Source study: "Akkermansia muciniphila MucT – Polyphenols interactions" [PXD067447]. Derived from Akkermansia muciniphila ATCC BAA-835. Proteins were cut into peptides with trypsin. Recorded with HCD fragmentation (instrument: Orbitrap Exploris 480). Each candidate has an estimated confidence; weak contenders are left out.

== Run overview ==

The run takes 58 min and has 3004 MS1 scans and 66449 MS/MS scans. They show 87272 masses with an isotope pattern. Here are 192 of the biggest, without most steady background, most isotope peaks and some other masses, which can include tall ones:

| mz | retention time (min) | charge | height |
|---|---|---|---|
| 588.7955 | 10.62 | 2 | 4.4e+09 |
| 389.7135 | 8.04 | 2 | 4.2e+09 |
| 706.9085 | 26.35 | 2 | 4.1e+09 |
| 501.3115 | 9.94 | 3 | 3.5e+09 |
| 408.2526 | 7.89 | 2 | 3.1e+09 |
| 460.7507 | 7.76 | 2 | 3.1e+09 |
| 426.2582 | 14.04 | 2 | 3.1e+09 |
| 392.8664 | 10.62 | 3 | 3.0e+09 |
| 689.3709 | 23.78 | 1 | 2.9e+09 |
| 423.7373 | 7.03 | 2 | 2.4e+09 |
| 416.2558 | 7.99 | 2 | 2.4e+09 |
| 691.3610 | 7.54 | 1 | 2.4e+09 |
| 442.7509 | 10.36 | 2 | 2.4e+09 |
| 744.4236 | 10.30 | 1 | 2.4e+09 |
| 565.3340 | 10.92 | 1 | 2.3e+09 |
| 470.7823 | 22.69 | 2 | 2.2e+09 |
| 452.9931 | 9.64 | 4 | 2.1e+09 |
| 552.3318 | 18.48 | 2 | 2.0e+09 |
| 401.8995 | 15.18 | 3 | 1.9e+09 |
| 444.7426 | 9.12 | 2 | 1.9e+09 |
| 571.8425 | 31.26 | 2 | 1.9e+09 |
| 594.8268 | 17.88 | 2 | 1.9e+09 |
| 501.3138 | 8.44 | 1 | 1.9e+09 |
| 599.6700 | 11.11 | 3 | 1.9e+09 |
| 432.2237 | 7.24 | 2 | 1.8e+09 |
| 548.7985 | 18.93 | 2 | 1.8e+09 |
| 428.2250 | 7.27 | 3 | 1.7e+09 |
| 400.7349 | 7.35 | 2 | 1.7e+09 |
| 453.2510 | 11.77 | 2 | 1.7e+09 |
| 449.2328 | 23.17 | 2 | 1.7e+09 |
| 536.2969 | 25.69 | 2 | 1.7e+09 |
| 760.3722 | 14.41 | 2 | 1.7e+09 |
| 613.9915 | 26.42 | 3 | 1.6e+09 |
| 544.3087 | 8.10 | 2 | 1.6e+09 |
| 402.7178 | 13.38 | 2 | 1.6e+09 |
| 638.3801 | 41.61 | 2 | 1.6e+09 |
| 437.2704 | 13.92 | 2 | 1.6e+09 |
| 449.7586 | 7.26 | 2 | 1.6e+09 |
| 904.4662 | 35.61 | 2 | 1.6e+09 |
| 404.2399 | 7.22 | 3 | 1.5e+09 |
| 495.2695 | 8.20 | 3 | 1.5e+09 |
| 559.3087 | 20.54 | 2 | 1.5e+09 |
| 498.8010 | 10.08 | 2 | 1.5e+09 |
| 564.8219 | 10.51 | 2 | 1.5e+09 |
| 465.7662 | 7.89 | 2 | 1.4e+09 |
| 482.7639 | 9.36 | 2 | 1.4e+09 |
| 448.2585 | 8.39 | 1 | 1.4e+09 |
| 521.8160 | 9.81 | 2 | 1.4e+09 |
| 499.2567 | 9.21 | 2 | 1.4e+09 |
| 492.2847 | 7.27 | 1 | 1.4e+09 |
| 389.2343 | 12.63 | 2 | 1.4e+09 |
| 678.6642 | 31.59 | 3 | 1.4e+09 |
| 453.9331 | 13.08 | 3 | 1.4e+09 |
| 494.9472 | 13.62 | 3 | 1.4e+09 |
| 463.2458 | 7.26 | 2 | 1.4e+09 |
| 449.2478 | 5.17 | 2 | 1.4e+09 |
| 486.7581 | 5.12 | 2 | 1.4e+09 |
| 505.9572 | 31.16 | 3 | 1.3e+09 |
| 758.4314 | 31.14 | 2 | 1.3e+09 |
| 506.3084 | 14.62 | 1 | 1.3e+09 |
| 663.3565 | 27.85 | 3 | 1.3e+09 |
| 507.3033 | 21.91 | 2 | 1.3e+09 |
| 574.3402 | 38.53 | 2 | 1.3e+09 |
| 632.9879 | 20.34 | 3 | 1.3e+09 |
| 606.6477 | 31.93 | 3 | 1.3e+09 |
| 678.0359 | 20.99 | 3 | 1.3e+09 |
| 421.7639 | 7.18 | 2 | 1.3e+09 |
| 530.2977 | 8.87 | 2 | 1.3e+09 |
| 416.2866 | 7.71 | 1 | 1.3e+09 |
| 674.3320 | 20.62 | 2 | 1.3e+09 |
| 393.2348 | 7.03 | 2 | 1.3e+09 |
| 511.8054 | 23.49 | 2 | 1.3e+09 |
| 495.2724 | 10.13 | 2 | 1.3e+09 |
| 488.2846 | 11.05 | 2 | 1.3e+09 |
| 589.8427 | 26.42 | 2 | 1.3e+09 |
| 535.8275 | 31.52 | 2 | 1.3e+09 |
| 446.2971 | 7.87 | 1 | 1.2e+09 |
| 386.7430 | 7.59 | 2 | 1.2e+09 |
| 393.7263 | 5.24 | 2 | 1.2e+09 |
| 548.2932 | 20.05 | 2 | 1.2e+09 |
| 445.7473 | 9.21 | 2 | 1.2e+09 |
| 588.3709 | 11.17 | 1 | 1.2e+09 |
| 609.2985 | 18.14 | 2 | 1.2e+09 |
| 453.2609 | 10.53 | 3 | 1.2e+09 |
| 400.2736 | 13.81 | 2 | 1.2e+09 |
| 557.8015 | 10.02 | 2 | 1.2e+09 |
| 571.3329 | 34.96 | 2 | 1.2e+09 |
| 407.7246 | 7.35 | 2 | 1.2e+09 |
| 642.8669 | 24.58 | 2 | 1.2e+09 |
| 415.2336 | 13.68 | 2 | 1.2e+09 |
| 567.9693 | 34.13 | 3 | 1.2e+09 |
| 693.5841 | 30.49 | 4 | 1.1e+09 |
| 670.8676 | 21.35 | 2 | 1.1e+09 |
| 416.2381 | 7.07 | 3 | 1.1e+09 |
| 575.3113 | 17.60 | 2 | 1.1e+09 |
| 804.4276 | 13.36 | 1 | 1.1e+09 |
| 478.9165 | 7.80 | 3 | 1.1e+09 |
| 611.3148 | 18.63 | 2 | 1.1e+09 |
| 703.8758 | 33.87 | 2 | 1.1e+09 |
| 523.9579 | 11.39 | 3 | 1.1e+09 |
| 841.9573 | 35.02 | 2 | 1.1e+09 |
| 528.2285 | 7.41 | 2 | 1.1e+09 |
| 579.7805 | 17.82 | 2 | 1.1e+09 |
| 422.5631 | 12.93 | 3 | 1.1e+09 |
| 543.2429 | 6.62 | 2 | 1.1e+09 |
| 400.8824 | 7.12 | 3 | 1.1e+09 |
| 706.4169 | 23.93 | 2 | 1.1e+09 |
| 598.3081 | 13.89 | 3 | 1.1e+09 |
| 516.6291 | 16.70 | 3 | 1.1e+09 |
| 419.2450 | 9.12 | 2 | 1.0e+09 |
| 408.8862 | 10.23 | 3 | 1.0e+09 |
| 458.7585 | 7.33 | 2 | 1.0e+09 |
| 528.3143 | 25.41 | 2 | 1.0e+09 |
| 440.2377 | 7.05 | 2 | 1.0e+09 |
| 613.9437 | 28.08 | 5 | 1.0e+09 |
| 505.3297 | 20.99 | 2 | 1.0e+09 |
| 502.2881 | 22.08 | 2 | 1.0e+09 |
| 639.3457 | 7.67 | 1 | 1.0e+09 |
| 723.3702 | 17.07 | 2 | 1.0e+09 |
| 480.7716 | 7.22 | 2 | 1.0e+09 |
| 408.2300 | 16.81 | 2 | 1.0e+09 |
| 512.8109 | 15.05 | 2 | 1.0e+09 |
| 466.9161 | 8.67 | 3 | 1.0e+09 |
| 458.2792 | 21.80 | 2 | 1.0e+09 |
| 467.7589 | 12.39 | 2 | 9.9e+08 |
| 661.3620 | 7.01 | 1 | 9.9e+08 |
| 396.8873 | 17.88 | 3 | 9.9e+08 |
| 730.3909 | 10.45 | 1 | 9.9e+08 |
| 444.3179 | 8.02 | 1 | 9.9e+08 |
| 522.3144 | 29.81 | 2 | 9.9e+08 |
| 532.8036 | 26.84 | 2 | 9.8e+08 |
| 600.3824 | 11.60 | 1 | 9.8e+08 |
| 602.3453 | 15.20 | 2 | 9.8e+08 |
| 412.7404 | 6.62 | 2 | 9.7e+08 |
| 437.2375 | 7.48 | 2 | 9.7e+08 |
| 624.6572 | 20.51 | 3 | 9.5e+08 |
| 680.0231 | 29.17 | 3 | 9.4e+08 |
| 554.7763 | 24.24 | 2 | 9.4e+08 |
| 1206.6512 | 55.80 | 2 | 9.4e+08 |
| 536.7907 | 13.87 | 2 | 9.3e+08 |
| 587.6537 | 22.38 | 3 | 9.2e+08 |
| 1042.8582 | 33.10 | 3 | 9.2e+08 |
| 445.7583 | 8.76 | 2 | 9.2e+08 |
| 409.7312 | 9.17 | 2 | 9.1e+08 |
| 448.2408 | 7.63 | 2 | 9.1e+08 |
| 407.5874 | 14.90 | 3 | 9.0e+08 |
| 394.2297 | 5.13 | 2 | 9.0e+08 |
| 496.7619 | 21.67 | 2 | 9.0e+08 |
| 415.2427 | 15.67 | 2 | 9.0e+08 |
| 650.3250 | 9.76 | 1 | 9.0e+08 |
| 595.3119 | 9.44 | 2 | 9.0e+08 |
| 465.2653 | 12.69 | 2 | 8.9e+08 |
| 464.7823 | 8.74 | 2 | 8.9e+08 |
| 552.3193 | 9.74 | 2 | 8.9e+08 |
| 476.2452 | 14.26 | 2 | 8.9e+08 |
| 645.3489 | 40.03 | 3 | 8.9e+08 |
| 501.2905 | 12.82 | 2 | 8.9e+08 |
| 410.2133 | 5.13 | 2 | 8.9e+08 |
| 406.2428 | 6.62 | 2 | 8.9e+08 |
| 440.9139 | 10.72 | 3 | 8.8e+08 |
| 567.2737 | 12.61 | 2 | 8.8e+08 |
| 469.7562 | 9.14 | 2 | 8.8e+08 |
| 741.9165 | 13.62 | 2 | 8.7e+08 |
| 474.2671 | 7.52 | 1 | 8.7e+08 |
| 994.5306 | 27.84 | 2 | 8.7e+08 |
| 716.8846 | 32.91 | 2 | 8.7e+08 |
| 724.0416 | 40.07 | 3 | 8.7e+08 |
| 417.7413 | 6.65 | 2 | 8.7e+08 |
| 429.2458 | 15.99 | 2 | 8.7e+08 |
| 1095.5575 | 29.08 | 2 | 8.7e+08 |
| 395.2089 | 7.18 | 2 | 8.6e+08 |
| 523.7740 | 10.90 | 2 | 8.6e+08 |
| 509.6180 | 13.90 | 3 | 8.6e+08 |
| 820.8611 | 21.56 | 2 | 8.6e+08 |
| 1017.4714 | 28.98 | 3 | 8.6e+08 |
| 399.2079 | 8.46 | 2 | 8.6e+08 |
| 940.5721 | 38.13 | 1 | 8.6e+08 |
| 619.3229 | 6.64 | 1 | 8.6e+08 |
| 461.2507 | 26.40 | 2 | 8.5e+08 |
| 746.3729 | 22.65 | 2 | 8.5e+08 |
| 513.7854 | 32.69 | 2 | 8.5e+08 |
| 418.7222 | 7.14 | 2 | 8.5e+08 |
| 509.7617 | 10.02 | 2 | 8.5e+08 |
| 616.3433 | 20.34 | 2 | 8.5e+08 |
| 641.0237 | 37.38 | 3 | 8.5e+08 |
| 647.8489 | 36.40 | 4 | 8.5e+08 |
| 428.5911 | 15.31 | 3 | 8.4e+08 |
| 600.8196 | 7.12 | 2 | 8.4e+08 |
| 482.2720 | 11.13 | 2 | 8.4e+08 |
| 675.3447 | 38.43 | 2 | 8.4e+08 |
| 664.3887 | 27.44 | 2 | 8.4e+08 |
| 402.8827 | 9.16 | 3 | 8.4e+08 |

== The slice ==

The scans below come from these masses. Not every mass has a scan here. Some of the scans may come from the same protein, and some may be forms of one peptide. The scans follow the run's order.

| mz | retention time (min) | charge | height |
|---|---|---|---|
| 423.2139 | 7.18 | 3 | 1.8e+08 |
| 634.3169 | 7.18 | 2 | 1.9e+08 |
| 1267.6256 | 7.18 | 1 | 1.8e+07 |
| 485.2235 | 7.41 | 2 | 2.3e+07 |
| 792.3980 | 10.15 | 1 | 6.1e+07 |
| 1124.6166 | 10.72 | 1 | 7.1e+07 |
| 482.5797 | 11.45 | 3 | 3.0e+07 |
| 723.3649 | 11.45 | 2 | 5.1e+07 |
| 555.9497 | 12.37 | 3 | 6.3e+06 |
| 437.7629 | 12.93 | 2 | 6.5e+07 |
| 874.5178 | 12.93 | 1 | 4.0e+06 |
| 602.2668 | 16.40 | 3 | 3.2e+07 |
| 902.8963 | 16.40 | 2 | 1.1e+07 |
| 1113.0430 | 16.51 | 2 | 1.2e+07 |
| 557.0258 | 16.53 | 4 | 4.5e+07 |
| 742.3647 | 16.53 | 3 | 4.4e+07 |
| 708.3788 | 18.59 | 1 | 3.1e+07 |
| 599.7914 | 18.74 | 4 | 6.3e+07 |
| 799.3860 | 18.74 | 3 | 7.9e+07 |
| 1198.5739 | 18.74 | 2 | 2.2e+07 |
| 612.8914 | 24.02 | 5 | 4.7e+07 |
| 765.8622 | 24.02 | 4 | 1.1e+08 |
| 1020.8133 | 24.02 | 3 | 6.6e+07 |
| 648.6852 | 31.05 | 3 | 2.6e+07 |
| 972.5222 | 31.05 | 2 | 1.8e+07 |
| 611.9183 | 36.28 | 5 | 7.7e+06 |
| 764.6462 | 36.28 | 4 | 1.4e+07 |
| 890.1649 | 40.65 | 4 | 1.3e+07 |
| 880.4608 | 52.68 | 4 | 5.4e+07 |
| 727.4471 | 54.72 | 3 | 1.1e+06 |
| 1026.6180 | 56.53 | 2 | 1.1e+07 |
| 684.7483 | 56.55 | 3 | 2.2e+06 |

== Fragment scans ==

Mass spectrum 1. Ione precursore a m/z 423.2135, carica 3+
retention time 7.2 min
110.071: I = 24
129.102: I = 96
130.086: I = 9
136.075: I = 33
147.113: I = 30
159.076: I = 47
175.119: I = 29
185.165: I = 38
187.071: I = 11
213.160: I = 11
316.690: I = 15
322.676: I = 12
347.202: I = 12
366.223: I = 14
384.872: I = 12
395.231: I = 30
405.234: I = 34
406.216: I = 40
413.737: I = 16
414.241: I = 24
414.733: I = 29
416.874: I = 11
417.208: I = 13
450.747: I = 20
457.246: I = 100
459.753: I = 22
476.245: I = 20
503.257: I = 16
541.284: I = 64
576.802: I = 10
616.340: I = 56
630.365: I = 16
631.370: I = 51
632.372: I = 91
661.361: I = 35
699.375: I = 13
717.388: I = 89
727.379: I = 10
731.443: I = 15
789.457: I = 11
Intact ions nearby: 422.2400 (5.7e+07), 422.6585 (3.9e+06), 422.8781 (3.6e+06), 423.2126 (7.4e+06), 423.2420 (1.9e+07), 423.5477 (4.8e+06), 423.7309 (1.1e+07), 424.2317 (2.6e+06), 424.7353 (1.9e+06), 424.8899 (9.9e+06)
Peak annotations:
y1+ +R 175.119
y3+ +TA 347.202
y4+ +E 476.245
y6+ +GK 661.361
y7+ +K 789.457
y7++ 395.231
y8++ +E 459.753
y9++ +Y 541.284
y10++ +A 576.802
y10+++ 384.872
b2+ +DA 187.071
y8-H2O++ 450.747
a2+ 159.076
precursor-H2O+++ 417.208
imm Y 136.075
First choice: DAYEKGKETAR
Estimated probability: 0.99

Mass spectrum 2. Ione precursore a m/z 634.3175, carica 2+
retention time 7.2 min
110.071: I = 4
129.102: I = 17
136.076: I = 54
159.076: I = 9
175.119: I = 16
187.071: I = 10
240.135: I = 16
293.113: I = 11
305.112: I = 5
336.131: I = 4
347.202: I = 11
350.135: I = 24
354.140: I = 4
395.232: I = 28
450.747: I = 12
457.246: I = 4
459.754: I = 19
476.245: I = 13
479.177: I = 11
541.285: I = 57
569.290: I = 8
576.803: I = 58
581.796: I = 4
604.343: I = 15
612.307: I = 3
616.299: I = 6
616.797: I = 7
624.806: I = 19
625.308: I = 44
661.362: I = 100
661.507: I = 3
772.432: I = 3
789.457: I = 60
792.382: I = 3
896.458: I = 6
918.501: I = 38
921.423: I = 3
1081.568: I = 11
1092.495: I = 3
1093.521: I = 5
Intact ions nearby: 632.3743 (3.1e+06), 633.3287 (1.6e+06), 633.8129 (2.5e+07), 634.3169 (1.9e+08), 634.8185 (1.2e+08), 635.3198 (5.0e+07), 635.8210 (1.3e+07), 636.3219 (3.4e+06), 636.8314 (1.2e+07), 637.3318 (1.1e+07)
The same neutral mass as scan 1, in a different charge state and at about the same time. The peaks in common include scan 1's y3+, y4+, y6+, y7+, y7++, y8++, y9++ and y10++.
Peak annotations:
y1+ +R 175.119
y3+ +TA 347.202
y4+ +E 476.245
y5+ +K 604.343
y6+ +G 661.362
y7+ +K 789.457
y7++ 395.232
y8+ +E 918.501
y8++ 459.754
y9+ +Y 1081.568
y9++ 541.285
y10++ +A 576.803
b2+ +DA 187.071
b3+ +Y 350.135
b4+ +E 479.177
b7+ +KGK 792.382
b8+ +E 921.423
b10+ +TA 1093.521
y7-NH3+ 772.432
y8-H2O++ 450.747
a2+ 159.076
precursor-H2O++ 625.308
int YE 293.113
imm Y 136.076
First choice: DAYEKGKETAR
Estimated probability: 0.99

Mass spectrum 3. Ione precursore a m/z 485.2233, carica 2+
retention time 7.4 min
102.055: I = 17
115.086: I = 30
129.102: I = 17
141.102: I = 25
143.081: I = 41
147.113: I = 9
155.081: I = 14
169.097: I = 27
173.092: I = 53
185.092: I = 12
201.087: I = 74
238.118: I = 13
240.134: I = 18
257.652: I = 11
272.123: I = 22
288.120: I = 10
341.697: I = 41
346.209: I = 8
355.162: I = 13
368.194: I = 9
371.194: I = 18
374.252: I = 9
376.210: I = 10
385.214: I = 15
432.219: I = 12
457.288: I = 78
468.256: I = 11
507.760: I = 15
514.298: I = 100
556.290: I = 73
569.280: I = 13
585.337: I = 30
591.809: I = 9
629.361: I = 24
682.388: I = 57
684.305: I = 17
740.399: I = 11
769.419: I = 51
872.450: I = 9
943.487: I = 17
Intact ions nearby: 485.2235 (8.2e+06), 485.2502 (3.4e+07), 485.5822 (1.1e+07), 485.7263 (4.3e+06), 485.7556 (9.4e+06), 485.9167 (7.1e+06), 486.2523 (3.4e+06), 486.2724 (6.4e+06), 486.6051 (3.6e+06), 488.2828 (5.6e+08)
Peak annotations:
y4+ 432.219
y5+ +H 569.280
y6+ +D 684.305
First choice: DAVDHAADR
Estimated probability: 0.90
Probable second peptide in the scan: AAEAPAADQPKQEK, 3+, precursor 485.25. Ions: b2+ 143.081, y1+ 147.113, b3+ 272.123, y5+ 629.361, y7+ 872.450, y8+ 943.487

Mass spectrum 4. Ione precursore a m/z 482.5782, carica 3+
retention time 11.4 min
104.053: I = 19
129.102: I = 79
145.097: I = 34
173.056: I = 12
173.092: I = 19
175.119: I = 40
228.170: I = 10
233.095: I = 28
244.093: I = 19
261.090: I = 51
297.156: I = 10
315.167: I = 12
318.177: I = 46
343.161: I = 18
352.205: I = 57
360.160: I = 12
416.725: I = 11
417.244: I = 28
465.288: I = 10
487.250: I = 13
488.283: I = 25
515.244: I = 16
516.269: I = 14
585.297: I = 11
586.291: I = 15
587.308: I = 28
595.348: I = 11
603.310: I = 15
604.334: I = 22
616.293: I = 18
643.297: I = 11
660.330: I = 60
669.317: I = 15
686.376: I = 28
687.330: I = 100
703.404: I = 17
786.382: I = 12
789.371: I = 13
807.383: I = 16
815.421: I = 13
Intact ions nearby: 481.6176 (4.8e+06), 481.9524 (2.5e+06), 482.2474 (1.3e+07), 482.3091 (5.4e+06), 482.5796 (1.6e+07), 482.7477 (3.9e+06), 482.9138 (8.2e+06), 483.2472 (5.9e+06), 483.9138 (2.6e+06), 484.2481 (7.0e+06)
Peak annotations:
y3+ +KNG 318.177
y4+ +V 417.244
y5+ +A 488.283
y6+ +D 603.310
y7+ +G 660.330
b2+ +TA 173.092
b5+ +DKA 487.250
b6+ +E 616.293
b7+ +A 687.330
b11++ 515.244
y2-NH3+ 173.056
y6-H2O+ 585.297
y7-NH3+ 643.297
b7-H2O+ 669.317
a2+ 145.097
int VK 228.170
int GDA 244.093
int ADK 315.167
int AVGD 343.161
First choice: TADKAEAVGDAVKNG
Estimated probability: 0.99

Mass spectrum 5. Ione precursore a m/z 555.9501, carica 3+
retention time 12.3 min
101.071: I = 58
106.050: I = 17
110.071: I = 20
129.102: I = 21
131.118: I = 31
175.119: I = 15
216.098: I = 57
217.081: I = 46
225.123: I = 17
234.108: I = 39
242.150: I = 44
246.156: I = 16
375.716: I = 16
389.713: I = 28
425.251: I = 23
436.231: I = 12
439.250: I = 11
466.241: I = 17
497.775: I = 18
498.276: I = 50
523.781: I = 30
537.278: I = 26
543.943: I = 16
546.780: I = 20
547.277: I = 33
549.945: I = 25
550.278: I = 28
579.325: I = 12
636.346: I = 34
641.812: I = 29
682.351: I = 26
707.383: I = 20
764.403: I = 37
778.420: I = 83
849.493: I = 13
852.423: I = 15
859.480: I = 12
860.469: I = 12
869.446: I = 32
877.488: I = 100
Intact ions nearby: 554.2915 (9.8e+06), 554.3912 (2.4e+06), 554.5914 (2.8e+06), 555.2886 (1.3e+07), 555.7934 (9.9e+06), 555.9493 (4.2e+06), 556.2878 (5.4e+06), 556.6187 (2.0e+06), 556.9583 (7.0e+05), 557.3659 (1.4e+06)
Peak annotations:
y6+ 682.351
y11++ 641.812
y1-H2O+ 129.102
a1+ 101.071
precursor-H2O+++ 549.945
precursor-NH3+++ 550.278
imm H 110.071
First choice: QAALFQSHTPHEATK
Estimated probability: 0.60
Probable second peptide in the scan: LQSIHQAVQS, 2+, precursor 555.80. Ions: y1+ 106.050, y2+ 234.108, b2+ 242.150, b5+ 579.325, b6+ 707.383, b7+ 778.420, y8+ 869.446, b8+ 877.488

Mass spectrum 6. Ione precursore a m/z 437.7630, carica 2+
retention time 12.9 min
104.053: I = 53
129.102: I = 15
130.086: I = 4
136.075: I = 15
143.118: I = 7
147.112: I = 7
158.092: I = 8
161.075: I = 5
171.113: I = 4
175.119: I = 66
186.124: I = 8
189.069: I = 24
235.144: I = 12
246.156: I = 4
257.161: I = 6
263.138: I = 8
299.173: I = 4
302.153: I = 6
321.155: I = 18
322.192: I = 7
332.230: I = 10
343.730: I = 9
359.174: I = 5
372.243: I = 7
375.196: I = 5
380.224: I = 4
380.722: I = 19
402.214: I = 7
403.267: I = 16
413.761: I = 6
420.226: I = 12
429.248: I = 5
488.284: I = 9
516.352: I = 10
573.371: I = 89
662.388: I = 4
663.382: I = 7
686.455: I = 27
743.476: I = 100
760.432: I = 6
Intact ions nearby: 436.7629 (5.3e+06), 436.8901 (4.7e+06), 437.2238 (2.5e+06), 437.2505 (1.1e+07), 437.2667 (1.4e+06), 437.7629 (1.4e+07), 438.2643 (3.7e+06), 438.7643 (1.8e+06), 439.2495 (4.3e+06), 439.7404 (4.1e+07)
Peak annotations:
y1+ +K 147.112
y3+ +GK 332.230
y4+ +A 403.267
y5+ +L 516.352
y6+ +G 573.371
y7+ +I 686.455
y7++ 343.730
y8+ +G 743.476
y8++ 372.243
b2+ +MG 189.069
b3+ +I 302.153
b4+ +G 359.174
y1-H2O+ 129.102
y1-NH3+ 130.086
a2+ 161.075
precursor-NH3++ 429.248
int GI-CO 143.118
int GI 171.113
int GK 186.124
int AGK 257.161
int GLAG 299.173
imm M 104.053
First choice: MGIGLAGKK
Estimated probability: 0.99

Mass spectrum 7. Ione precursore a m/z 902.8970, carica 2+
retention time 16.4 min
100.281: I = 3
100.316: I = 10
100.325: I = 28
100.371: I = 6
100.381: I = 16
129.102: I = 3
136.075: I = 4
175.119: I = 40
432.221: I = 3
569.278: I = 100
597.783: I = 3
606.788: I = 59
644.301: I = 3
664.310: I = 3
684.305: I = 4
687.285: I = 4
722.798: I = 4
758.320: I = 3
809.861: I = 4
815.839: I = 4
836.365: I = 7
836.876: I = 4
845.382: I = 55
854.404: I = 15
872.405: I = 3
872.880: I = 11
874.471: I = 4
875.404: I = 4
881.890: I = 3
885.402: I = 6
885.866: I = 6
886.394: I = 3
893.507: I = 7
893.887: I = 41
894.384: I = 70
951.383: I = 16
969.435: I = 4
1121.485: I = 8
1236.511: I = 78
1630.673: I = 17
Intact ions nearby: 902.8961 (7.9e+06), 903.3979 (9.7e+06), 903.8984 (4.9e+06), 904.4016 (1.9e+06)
Relative to scan 3, this peptide measures about 835.35 Da heavier. Recurring here: scan 3's y4+, y5+ and y6+.
Peak annotations:
y1+ +R 175.119
y4+ +AAD 432.221
y5+ +H 569.278
y6+ +D 684.305
y8+ +AV 854.404
y9+ +D 969.435
y11++ +SR 606.788
y12++ +D 664.310
y14++ +YQ 809.861
y15++ +A 845.382
b8+ 951.383
b10+ +AV 1121.485
b11+ +D 1236.511
b12++ +H 687.285
b13++ +A 722.798
b14++ +A 758.320
b15+ +D 1630.673
b15++ 815.839
y11-H2O++ 597.783
y15-NH3++ 836.876
precursor-H2O++ 893.887
precursor-NH3++ 894.384
imm Y 136.075
First choice: DAYQDSRDAVDHAADR
Estimated probability: 0.99

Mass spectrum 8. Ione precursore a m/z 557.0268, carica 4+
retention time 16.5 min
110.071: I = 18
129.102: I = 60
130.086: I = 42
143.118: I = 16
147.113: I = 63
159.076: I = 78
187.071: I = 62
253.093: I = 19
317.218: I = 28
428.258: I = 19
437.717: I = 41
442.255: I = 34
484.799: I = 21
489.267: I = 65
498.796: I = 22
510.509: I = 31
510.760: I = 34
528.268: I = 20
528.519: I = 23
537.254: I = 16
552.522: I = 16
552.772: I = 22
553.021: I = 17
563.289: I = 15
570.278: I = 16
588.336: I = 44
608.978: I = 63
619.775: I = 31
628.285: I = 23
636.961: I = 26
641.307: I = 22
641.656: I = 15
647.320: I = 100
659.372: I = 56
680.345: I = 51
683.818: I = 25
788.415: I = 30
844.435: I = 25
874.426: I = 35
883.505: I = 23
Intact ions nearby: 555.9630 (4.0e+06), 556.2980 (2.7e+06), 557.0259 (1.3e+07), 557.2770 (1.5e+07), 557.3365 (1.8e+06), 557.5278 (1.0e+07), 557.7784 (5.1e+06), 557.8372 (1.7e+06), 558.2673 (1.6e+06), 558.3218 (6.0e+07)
Peak annotations:
y1+ +K 147.113
y3+ +AV 317.218
y5+ +GD 489.267
y6+ +V 588.336
y7+ +A 659.372
y8+ +E 788.415
y17++ 844.435
y17+++ 563.289
y18+++ +H 608.978
y19+++ +D 647.320
y20+++ +V 680.345
y20++++ 510.509
y21++++ +A 528.268
b2+ +DA 187.071
b12++ 619.775
b13++ +K 683.818
b19+++ 636.961
y1-H2O+ 129.102
y1-NH3+ 130.086
a2+ 159.076
precursor-H2O++++ 552.522
precursor-NH3++++ 552.772
int DH 253.093
imm H 110.071
y20++++ M+1 510.760
y21++++ M+1 528.519
precursor-NH3++++ M+1 553.021
First choice: DAVDHAADRTADKAEAVGDAVK
Estimated probability: 0.99

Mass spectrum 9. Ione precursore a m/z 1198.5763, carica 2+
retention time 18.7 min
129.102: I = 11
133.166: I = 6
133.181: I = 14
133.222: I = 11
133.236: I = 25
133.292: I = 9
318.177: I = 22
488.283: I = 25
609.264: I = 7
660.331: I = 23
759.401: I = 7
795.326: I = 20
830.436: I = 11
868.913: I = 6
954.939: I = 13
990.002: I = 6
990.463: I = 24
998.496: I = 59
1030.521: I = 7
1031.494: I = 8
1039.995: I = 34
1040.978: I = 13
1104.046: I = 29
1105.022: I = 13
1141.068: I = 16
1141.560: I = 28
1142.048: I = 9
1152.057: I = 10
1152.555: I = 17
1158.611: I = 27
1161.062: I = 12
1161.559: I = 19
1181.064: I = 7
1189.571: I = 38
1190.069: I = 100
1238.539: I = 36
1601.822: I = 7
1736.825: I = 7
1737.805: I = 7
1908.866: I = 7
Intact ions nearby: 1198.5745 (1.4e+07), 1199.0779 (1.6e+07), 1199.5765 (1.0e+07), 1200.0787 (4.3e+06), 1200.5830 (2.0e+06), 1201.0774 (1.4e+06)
Compared with scan 8, this peptide measures about 171.06 Da heavier. Moved by the same mass: scan 8's y1+ to 318.177 (y3+ here), y3+ to 488.283 (y5+ here), y5+ to 660.331 (y7+ here), y6+ to 759.401 (y8+ here), y7+ to 830.436 (y9+ here).
Peak annotations:
y3+ +KNG 318.177
y5+ +AV 488.283
y7+ +GD 660.331
y8+ +V 759.401
y9+ +A 830.436
y11+ +AE 1030.521
y12+ +K 1158.611
y16+ 1601.822
y20++ 998.496
y23++ +AVD 1141.068
b6+ 609.264
b8+ +AD 795.326
b12+ 1238.539
b17+ 1736.825
b17++ 868.913
b19+ +GD 1908.866
b19++ 954.939
b20++ +A 990.463
b21++ +V 1039.995
b22++ +K 1104.046
b23++ +N 1161.062
b23-H2O++ 1152.057
b23-NH3++ 1152.555
precursor-H2O++ 1189.571
precursor-NH3++ 1190.069
y23++ M+1 1141.560
b23++ M+1 1161.559
First choice: DAVDHAADRTADKAEAVGDAVKNG
Estimated probability: 0.99

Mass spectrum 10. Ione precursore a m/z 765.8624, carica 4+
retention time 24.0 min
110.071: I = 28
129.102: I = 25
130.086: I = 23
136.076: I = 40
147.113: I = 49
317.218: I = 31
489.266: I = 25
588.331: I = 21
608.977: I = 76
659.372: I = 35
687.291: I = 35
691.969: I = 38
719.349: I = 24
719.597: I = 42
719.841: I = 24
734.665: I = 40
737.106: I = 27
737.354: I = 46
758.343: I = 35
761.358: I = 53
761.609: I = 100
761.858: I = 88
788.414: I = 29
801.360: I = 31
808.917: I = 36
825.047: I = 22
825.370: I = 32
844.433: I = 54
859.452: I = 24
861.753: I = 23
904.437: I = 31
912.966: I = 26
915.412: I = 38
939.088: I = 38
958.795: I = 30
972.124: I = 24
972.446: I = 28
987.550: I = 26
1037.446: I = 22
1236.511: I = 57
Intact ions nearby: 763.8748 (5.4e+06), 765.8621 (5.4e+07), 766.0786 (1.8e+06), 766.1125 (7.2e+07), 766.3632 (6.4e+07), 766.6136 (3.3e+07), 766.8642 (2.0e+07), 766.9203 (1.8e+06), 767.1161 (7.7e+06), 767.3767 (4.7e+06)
Relative to scan 8, the neutral mass is about 835.34 Da heavier. The peaks in common include scan 8's y1+, y3+, y5+, y6+, y7+, y8+, y17++ and y18+++. Shifted by that mass, divided by the ion's charge: scan 8's b12++ to 1037.446 (b19++ here), b19+++ to 915.412 (b26+++ here), y20+++ to 958.795 (y27+++ here), y20++++ to 719.349 (y27++++ here), y21++++ to 737.106 (y28++++ here).
Peak annotations:
y1+ +K 147.113
y3+ +AV 317.218
y5+ +GD 489.266
y6+ +V 588.331
y7+ +A 659.372
y8+ +E 788.414
y9+ +A 859.452
y10+ +K 987.550
y16++ 808.917
y17++ +A 844.433
y18++ +H 912.966
y18+++ 608.977
y25+++ 861.753
y26+++ +Q 904.437
y27+++ +Y 958.795
y27++++ 719.349
y28++++ +A 737.106
b11+ 1236.511
b12++ +H 687.291
b19++ 1037.446
b19+++ 691.969
b20+++ +K 734.665
b21+++ +A 758.343
b22+++ +E 801.360
b23+++ +A 825.047
b26+++ +VGD 915.412
b27+++ +A 939.088
y1-H2O+ 129.102
y1-NH3+ 130.086
precursor-H2O++++ 761.358
precursor-NH3++++ 761.609
imm H 110.071
imm Y 136.076
y27++++ M+1 719.597
y27++++ M+2 719.841
y28++++ M+1 737.354
precursor-NH3++++ M+1 761.858
First choice: DAYQDSRDAVDHAADRTADKAEAVGDAVK
Estimated probability: 0.99

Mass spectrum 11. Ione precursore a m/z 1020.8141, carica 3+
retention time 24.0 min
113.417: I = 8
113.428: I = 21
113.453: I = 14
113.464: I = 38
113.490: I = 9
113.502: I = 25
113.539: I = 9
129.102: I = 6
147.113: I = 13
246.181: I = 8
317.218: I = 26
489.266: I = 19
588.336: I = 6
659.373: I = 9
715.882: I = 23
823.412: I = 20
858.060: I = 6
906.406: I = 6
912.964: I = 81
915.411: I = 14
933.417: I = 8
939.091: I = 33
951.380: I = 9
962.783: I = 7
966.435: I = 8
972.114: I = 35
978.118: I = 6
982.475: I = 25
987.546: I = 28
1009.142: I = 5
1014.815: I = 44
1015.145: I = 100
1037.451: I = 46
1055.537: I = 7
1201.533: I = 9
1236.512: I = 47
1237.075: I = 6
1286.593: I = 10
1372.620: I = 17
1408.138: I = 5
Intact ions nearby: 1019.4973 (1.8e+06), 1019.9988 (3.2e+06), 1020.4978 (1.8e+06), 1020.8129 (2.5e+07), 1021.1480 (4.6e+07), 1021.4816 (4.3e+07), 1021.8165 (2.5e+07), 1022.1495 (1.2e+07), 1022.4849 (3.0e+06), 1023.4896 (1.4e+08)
Same neutral mass as scan 10, in a different charge state and at about the same time. The peaks in common include that scan's b19++, y1+, y3+, y5+, y6+, y7+, y10+ and y18++.
Peak annotations:
y1+ +K 147.113
y2+ +V 246.181
y3+ +A 317.218
y5+ +GD 489.266
y6+ +V 588.336
y7+ +A 659.373
y10+ +KAE 987.546
y14++ 715.882
y18++ 912.964
y21++ +AVD 1055.537
y28+++ 982.475
b8+ 951.380
b11+ +AVD 1236.512
b19++ 1037.451
b22++ +KAE 1201.533
b24++ +AV 1286.593
b26++ +GD 1372.620
b27++ +A 1408.138
y1-H2O+ 129.102
precursor-H2O+++ 1014.815
precursor-NH3+++ 1015.145
First choice: DAYQDSRDAVDHAADRTADKAEAVGDAVK
Estimated probability: 0.90

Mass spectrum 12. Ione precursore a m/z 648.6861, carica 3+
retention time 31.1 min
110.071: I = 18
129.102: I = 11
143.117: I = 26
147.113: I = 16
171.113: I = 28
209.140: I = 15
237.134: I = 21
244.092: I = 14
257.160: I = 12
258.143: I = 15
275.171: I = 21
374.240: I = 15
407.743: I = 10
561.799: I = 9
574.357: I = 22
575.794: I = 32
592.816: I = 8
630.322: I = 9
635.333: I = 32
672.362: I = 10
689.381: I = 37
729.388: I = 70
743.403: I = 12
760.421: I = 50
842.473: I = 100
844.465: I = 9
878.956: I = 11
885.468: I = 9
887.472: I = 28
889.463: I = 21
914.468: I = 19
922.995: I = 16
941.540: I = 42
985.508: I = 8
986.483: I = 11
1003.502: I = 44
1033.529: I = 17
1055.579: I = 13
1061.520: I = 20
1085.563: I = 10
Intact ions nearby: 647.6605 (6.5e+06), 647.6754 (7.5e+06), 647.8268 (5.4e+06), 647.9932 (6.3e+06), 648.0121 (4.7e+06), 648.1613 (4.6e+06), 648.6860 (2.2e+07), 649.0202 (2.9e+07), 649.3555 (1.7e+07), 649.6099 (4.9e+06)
Peak annotations:
y1+ +K 147.113
y2+ +Q 275.171
y3+ +V 374.240
y5+ +SL 574.357
y6+ +D 689.381
y7+ +A 760.421
y8+ +E 889.463
y9+ +N 1003.502
y16++ 887.472
y17++ +A 922.995
b2+ +VA 171.113
b3+ +S 258.143
b7+ 729.388
b8+ +I 842.473
b9+ +V 941.540
b10+ +N 1055.579
b11++ +E 592.816
y1-H2O+ 129.102
y2-H2O+ 257.160
y6-NH3+ 672.362
y9-NH3+ 986.483
y16-NH3++ 878.956
y17-NH3++ 914.468
a2+ 143.117
int NE 244.092
First choice: VASSRLDIVNEADSLVQK
Estimated probability: 0.99

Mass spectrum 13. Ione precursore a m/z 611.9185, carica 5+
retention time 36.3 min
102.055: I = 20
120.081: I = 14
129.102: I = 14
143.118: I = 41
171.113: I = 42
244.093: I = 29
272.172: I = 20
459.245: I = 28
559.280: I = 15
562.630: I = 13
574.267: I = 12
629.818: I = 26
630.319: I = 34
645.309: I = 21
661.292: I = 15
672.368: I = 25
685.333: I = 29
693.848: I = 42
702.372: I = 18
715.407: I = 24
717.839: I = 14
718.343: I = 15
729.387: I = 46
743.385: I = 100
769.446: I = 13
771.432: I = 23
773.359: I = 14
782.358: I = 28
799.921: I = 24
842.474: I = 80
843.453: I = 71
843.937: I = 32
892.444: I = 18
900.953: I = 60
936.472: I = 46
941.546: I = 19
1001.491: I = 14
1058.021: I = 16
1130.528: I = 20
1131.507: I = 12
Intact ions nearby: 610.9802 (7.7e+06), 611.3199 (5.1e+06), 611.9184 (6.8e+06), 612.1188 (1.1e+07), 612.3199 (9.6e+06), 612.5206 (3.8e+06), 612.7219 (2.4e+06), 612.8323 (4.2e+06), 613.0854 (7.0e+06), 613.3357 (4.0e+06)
Relative to scan 12, this peptide measures about 1111.52 Da heavier. The peaks in common include scan 12's b2+, b7+, b8+ and b9+.
Peak annotations:
y3+ +HFR 459.245
y4+ +D 574.267
y5+ +A 645.309
y6+ +Q 773.359
y9+ +TQQ 1130.528
y10++ +K 629.818
y11++ +Q 693.848
y12++ +V 743.385
y13++ +L 799.921
y14++ +S 843.453
y14+++ 562.630
y15++ +D 900.953
y16++ +A 936.472
y18++ +NE 1058.021
b2+ +VA 171.113
b7+ 729.387
b8+ +I 842.474
b9+ +V 941.546
y11-NH3++ 685.333
y15-NH3++ 892.444
a2+ 143.118
int NE 244.093
imm E 102.055
imm F 120.081
y10++ M+1 630.319
First choice: VASSRLDIVNEADSLVQKTQQQADHFR
Estimated probability: 0.99

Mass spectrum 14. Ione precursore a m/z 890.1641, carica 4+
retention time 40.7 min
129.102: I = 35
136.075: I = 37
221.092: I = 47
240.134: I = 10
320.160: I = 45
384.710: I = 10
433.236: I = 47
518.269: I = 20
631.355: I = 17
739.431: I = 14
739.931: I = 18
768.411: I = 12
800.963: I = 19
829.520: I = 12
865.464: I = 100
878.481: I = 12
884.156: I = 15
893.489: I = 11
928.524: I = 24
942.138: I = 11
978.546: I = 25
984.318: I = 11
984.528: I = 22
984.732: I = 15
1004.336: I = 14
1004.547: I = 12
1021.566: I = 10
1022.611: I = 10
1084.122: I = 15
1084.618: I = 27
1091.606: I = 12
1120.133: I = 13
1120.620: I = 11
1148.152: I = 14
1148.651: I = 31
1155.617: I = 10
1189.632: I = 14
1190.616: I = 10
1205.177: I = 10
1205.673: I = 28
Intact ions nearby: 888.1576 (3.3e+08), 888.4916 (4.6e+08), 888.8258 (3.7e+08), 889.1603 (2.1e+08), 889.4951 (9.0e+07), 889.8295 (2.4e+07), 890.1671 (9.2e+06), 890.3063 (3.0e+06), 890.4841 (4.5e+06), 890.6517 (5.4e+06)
Peak annotations: none
First choice: no peptide assigned

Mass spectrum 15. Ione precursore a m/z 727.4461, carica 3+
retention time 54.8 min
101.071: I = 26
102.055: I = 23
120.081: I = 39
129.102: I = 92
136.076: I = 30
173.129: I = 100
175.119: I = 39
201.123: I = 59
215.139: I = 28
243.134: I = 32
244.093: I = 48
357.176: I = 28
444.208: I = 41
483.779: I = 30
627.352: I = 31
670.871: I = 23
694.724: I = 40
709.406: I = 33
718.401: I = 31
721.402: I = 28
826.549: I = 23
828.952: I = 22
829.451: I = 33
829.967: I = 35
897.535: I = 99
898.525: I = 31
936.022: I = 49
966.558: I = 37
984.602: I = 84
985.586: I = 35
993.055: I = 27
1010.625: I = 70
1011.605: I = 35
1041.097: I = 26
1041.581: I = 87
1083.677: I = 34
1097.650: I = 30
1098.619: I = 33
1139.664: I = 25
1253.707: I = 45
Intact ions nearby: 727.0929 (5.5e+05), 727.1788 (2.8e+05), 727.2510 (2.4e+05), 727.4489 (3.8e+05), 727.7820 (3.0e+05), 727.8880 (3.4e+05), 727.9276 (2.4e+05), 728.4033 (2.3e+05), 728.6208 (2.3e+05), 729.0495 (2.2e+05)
Peak annotations:
y1+ +R 175.119
y8+ 826.549
y10+ +GT 984.602
y11+ +V 1083.677
b9+ 897.535
b11+ +SI 1097.650
b13+ +VG 1253.707
b7-H2O+ 709.406
b10-H2O+ 966.558
b10-H2O++ 483.779
First choice: KAMSLPVIGSIVGTVGGVLLIR
Estimated probability: 0.90

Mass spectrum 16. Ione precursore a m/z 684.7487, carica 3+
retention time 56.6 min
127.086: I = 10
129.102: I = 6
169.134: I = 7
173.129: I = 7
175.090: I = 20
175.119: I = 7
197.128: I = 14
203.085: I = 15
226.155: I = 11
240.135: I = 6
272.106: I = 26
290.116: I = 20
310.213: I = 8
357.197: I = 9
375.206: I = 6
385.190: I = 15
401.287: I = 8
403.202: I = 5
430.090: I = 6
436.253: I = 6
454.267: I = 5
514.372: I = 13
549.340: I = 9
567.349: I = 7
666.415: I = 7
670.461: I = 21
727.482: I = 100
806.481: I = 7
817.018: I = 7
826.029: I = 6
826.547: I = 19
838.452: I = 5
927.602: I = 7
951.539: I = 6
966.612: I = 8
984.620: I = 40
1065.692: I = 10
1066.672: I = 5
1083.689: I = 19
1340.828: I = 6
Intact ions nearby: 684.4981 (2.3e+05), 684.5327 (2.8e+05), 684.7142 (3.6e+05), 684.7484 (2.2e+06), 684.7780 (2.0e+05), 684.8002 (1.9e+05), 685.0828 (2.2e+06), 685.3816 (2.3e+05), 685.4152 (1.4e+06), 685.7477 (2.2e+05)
Against scan 15, this peptide measures about 128.09 Da lighter. Recurring here: scan 15's y1+, y8+, y10+ and y11+.
Peak annotations:
y1+ +R 175.119
y3+ +LI 401.287
y4+ +L 514.372
y6+ +GV 670.461
y7+ +G 727.482
y8+ +V 826.547
y9+ +T 927.602
y10+ +G 984.620
y11+ +V 1083.689
y14+ +GSI 1340.828
b2+ +AM 203.085
b3+ +S 290.116
b4+ +L 403.202
y10-H2O+ 966.612
y11-NH3+ 1066.672
b3-H2O+ 272.106
b4-H2O+ 385.190
b9-H2O+ 838.452
b10-H2O+ 951.539
a2+ 175.090
a4+ 375.206
int PV-CO 169.134
int PV 197.128
int LPV 310.213
int PVIGS 454.267
int PVIGSI 567.349
First choice: AMSLPVIGSIVGTVGGVLLIR
Estimated probability: 0.99

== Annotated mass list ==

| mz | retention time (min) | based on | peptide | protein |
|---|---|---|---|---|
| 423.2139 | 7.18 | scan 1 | DAYEKGKETAR | Late embryogenesis abundant protein (B2UQI0) |
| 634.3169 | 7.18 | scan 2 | DAYEKGKETAR | Late embryogenesis abundant protein (B2UQI0) |
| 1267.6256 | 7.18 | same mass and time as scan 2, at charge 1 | DAYEKGKETAR | Late embryogenesis abundant protein (B2UQI0) |
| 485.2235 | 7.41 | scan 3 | DAVDHAADR | Late embryogenesis abundant protein (B2UQI0) |
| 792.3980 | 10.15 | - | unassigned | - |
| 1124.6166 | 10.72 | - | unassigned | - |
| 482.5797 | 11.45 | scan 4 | TADKAEAVGDAVKNG | Late embryogenesis abundant protein (B2UQI0) |
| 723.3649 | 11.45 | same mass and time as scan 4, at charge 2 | TADKAEAVGDAVKNG | Late embryogenesis abundant protein (B2UQI0) |
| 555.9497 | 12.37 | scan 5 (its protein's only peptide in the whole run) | QAALFQSHTPHEATK (uncertain) | Uncharacterized protein (B2UMC0), if the peptide is right (rests on one peptide) |
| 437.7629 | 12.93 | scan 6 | MGIGLAGKK | Uncharacterized protein (B2ULW4) |
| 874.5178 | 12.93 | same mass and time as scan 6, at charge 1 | MGIGLAGKK | Uncharacterized protein (B2ULW4) |
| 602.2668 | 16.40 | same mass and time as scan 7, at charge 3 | DAYQDSRDAVDHAADR | Late embryogenesis abundant protein (B2UQI0) |
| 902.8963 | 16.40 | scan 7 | DAYQDSRDAVDHAADR | Late embryogenesis abundant protein (B2UQI0) |
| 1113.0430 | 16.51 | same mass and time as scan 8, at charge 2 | DAVDHAADRTADKAEAVGDAVK | Late embryogenesis abundant protein (B2UQI0) |
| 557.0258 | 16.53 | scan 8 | DAVDHAADRTADKAEAVGDAVK | Late embryogenesis abundant protein (B2UQI0) |
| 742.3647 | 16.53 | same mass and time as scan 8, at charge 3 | DAVDHAADRTADKAEAVGDAVK | Late embryogenesis abundant protein (B2UQI0) |
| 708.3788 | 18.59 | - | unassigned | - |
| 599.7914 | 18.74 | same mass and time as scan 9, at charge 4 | DAVDHAADRTADKAEAVGDAVKNG | Late embryogenesis abundant protein (B2UQI0) |
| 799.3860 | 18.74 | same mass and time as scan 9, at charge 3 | DAVDHAADRTADKAEAVGDAVKNG | Late embryogenesis abundant protein (B2UQI0) |
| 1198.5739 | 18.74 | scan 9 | DAVDHAADRTADKAEAVGDAVKNG | Late embryogenesis abundant protein (B2UQI0) |
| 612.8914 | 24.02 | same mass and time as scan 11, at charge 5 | DAYQDSRDAVDHAADRTADKAEAVGDAVK | Late embryogenesis abundant protein (B2UQI0) |
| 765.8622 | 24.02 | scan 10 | DAYQDSRDAVDHAADRTADKAEAVGDAVK | Late embryogenesis abundant protein (B2UQI0) |
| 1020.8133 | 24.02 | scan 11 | DAYQDSRDAVDHAADRTADKAEAVGDAVK | Late embryogenesis abundant protein (B2UQI0) |
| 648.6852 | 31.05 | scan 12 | VASSRLDIVNEADSLVQK | Uncharacterized protein (B2ULW4) |
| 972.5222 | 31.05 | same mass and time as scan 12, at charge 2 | VASSRLDIVNEADSLVQK | Uncharacterized protein (B2ULW4) |
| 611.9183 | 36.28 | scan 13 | VASSRLDIVNEADSLVQKTQQQADHFR | Uncharacterized protein (B2ULW4) |
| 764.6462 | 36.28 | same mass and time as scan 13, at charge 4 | VASSRLDIVNEADSLVQKTQQQADHFR | Uncharacterized protein (B2ULW4) |
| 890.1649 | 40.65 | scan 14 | unassigned | - |
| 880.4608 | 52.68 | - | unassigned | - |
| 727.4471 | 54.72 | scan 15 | KAMSLPVIGSIVGTVGGVLLIR | Uncharacterized protein (B2ULW4) |
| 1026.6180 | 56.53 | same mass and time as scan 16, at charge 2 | AMSLPVIGSIVGTVGGVLLIR | Uncharacterized protein (B2ULW4) |
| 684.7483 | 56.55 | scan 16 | AMSLPVIGSIVGTVGGVLLIR | Uncharacterized protein (B2ULW4) |

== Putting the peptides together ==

- Scans 1, 2, 3, 4, 7, 8, 9, 10 and 11: 7 peptides of Late embryogenesis abundant protein (Amuc_0882, B2UQI0). These scans cover residues 68-109 of its 109 residues.
- Scans 6, 12, 13, 15 and 16: 5 peptides of Uncharacterized protein (Amuc_0164, B2ULW4). These scans cover residues 3-29, 34-55 and 100-108 of its 114 residues.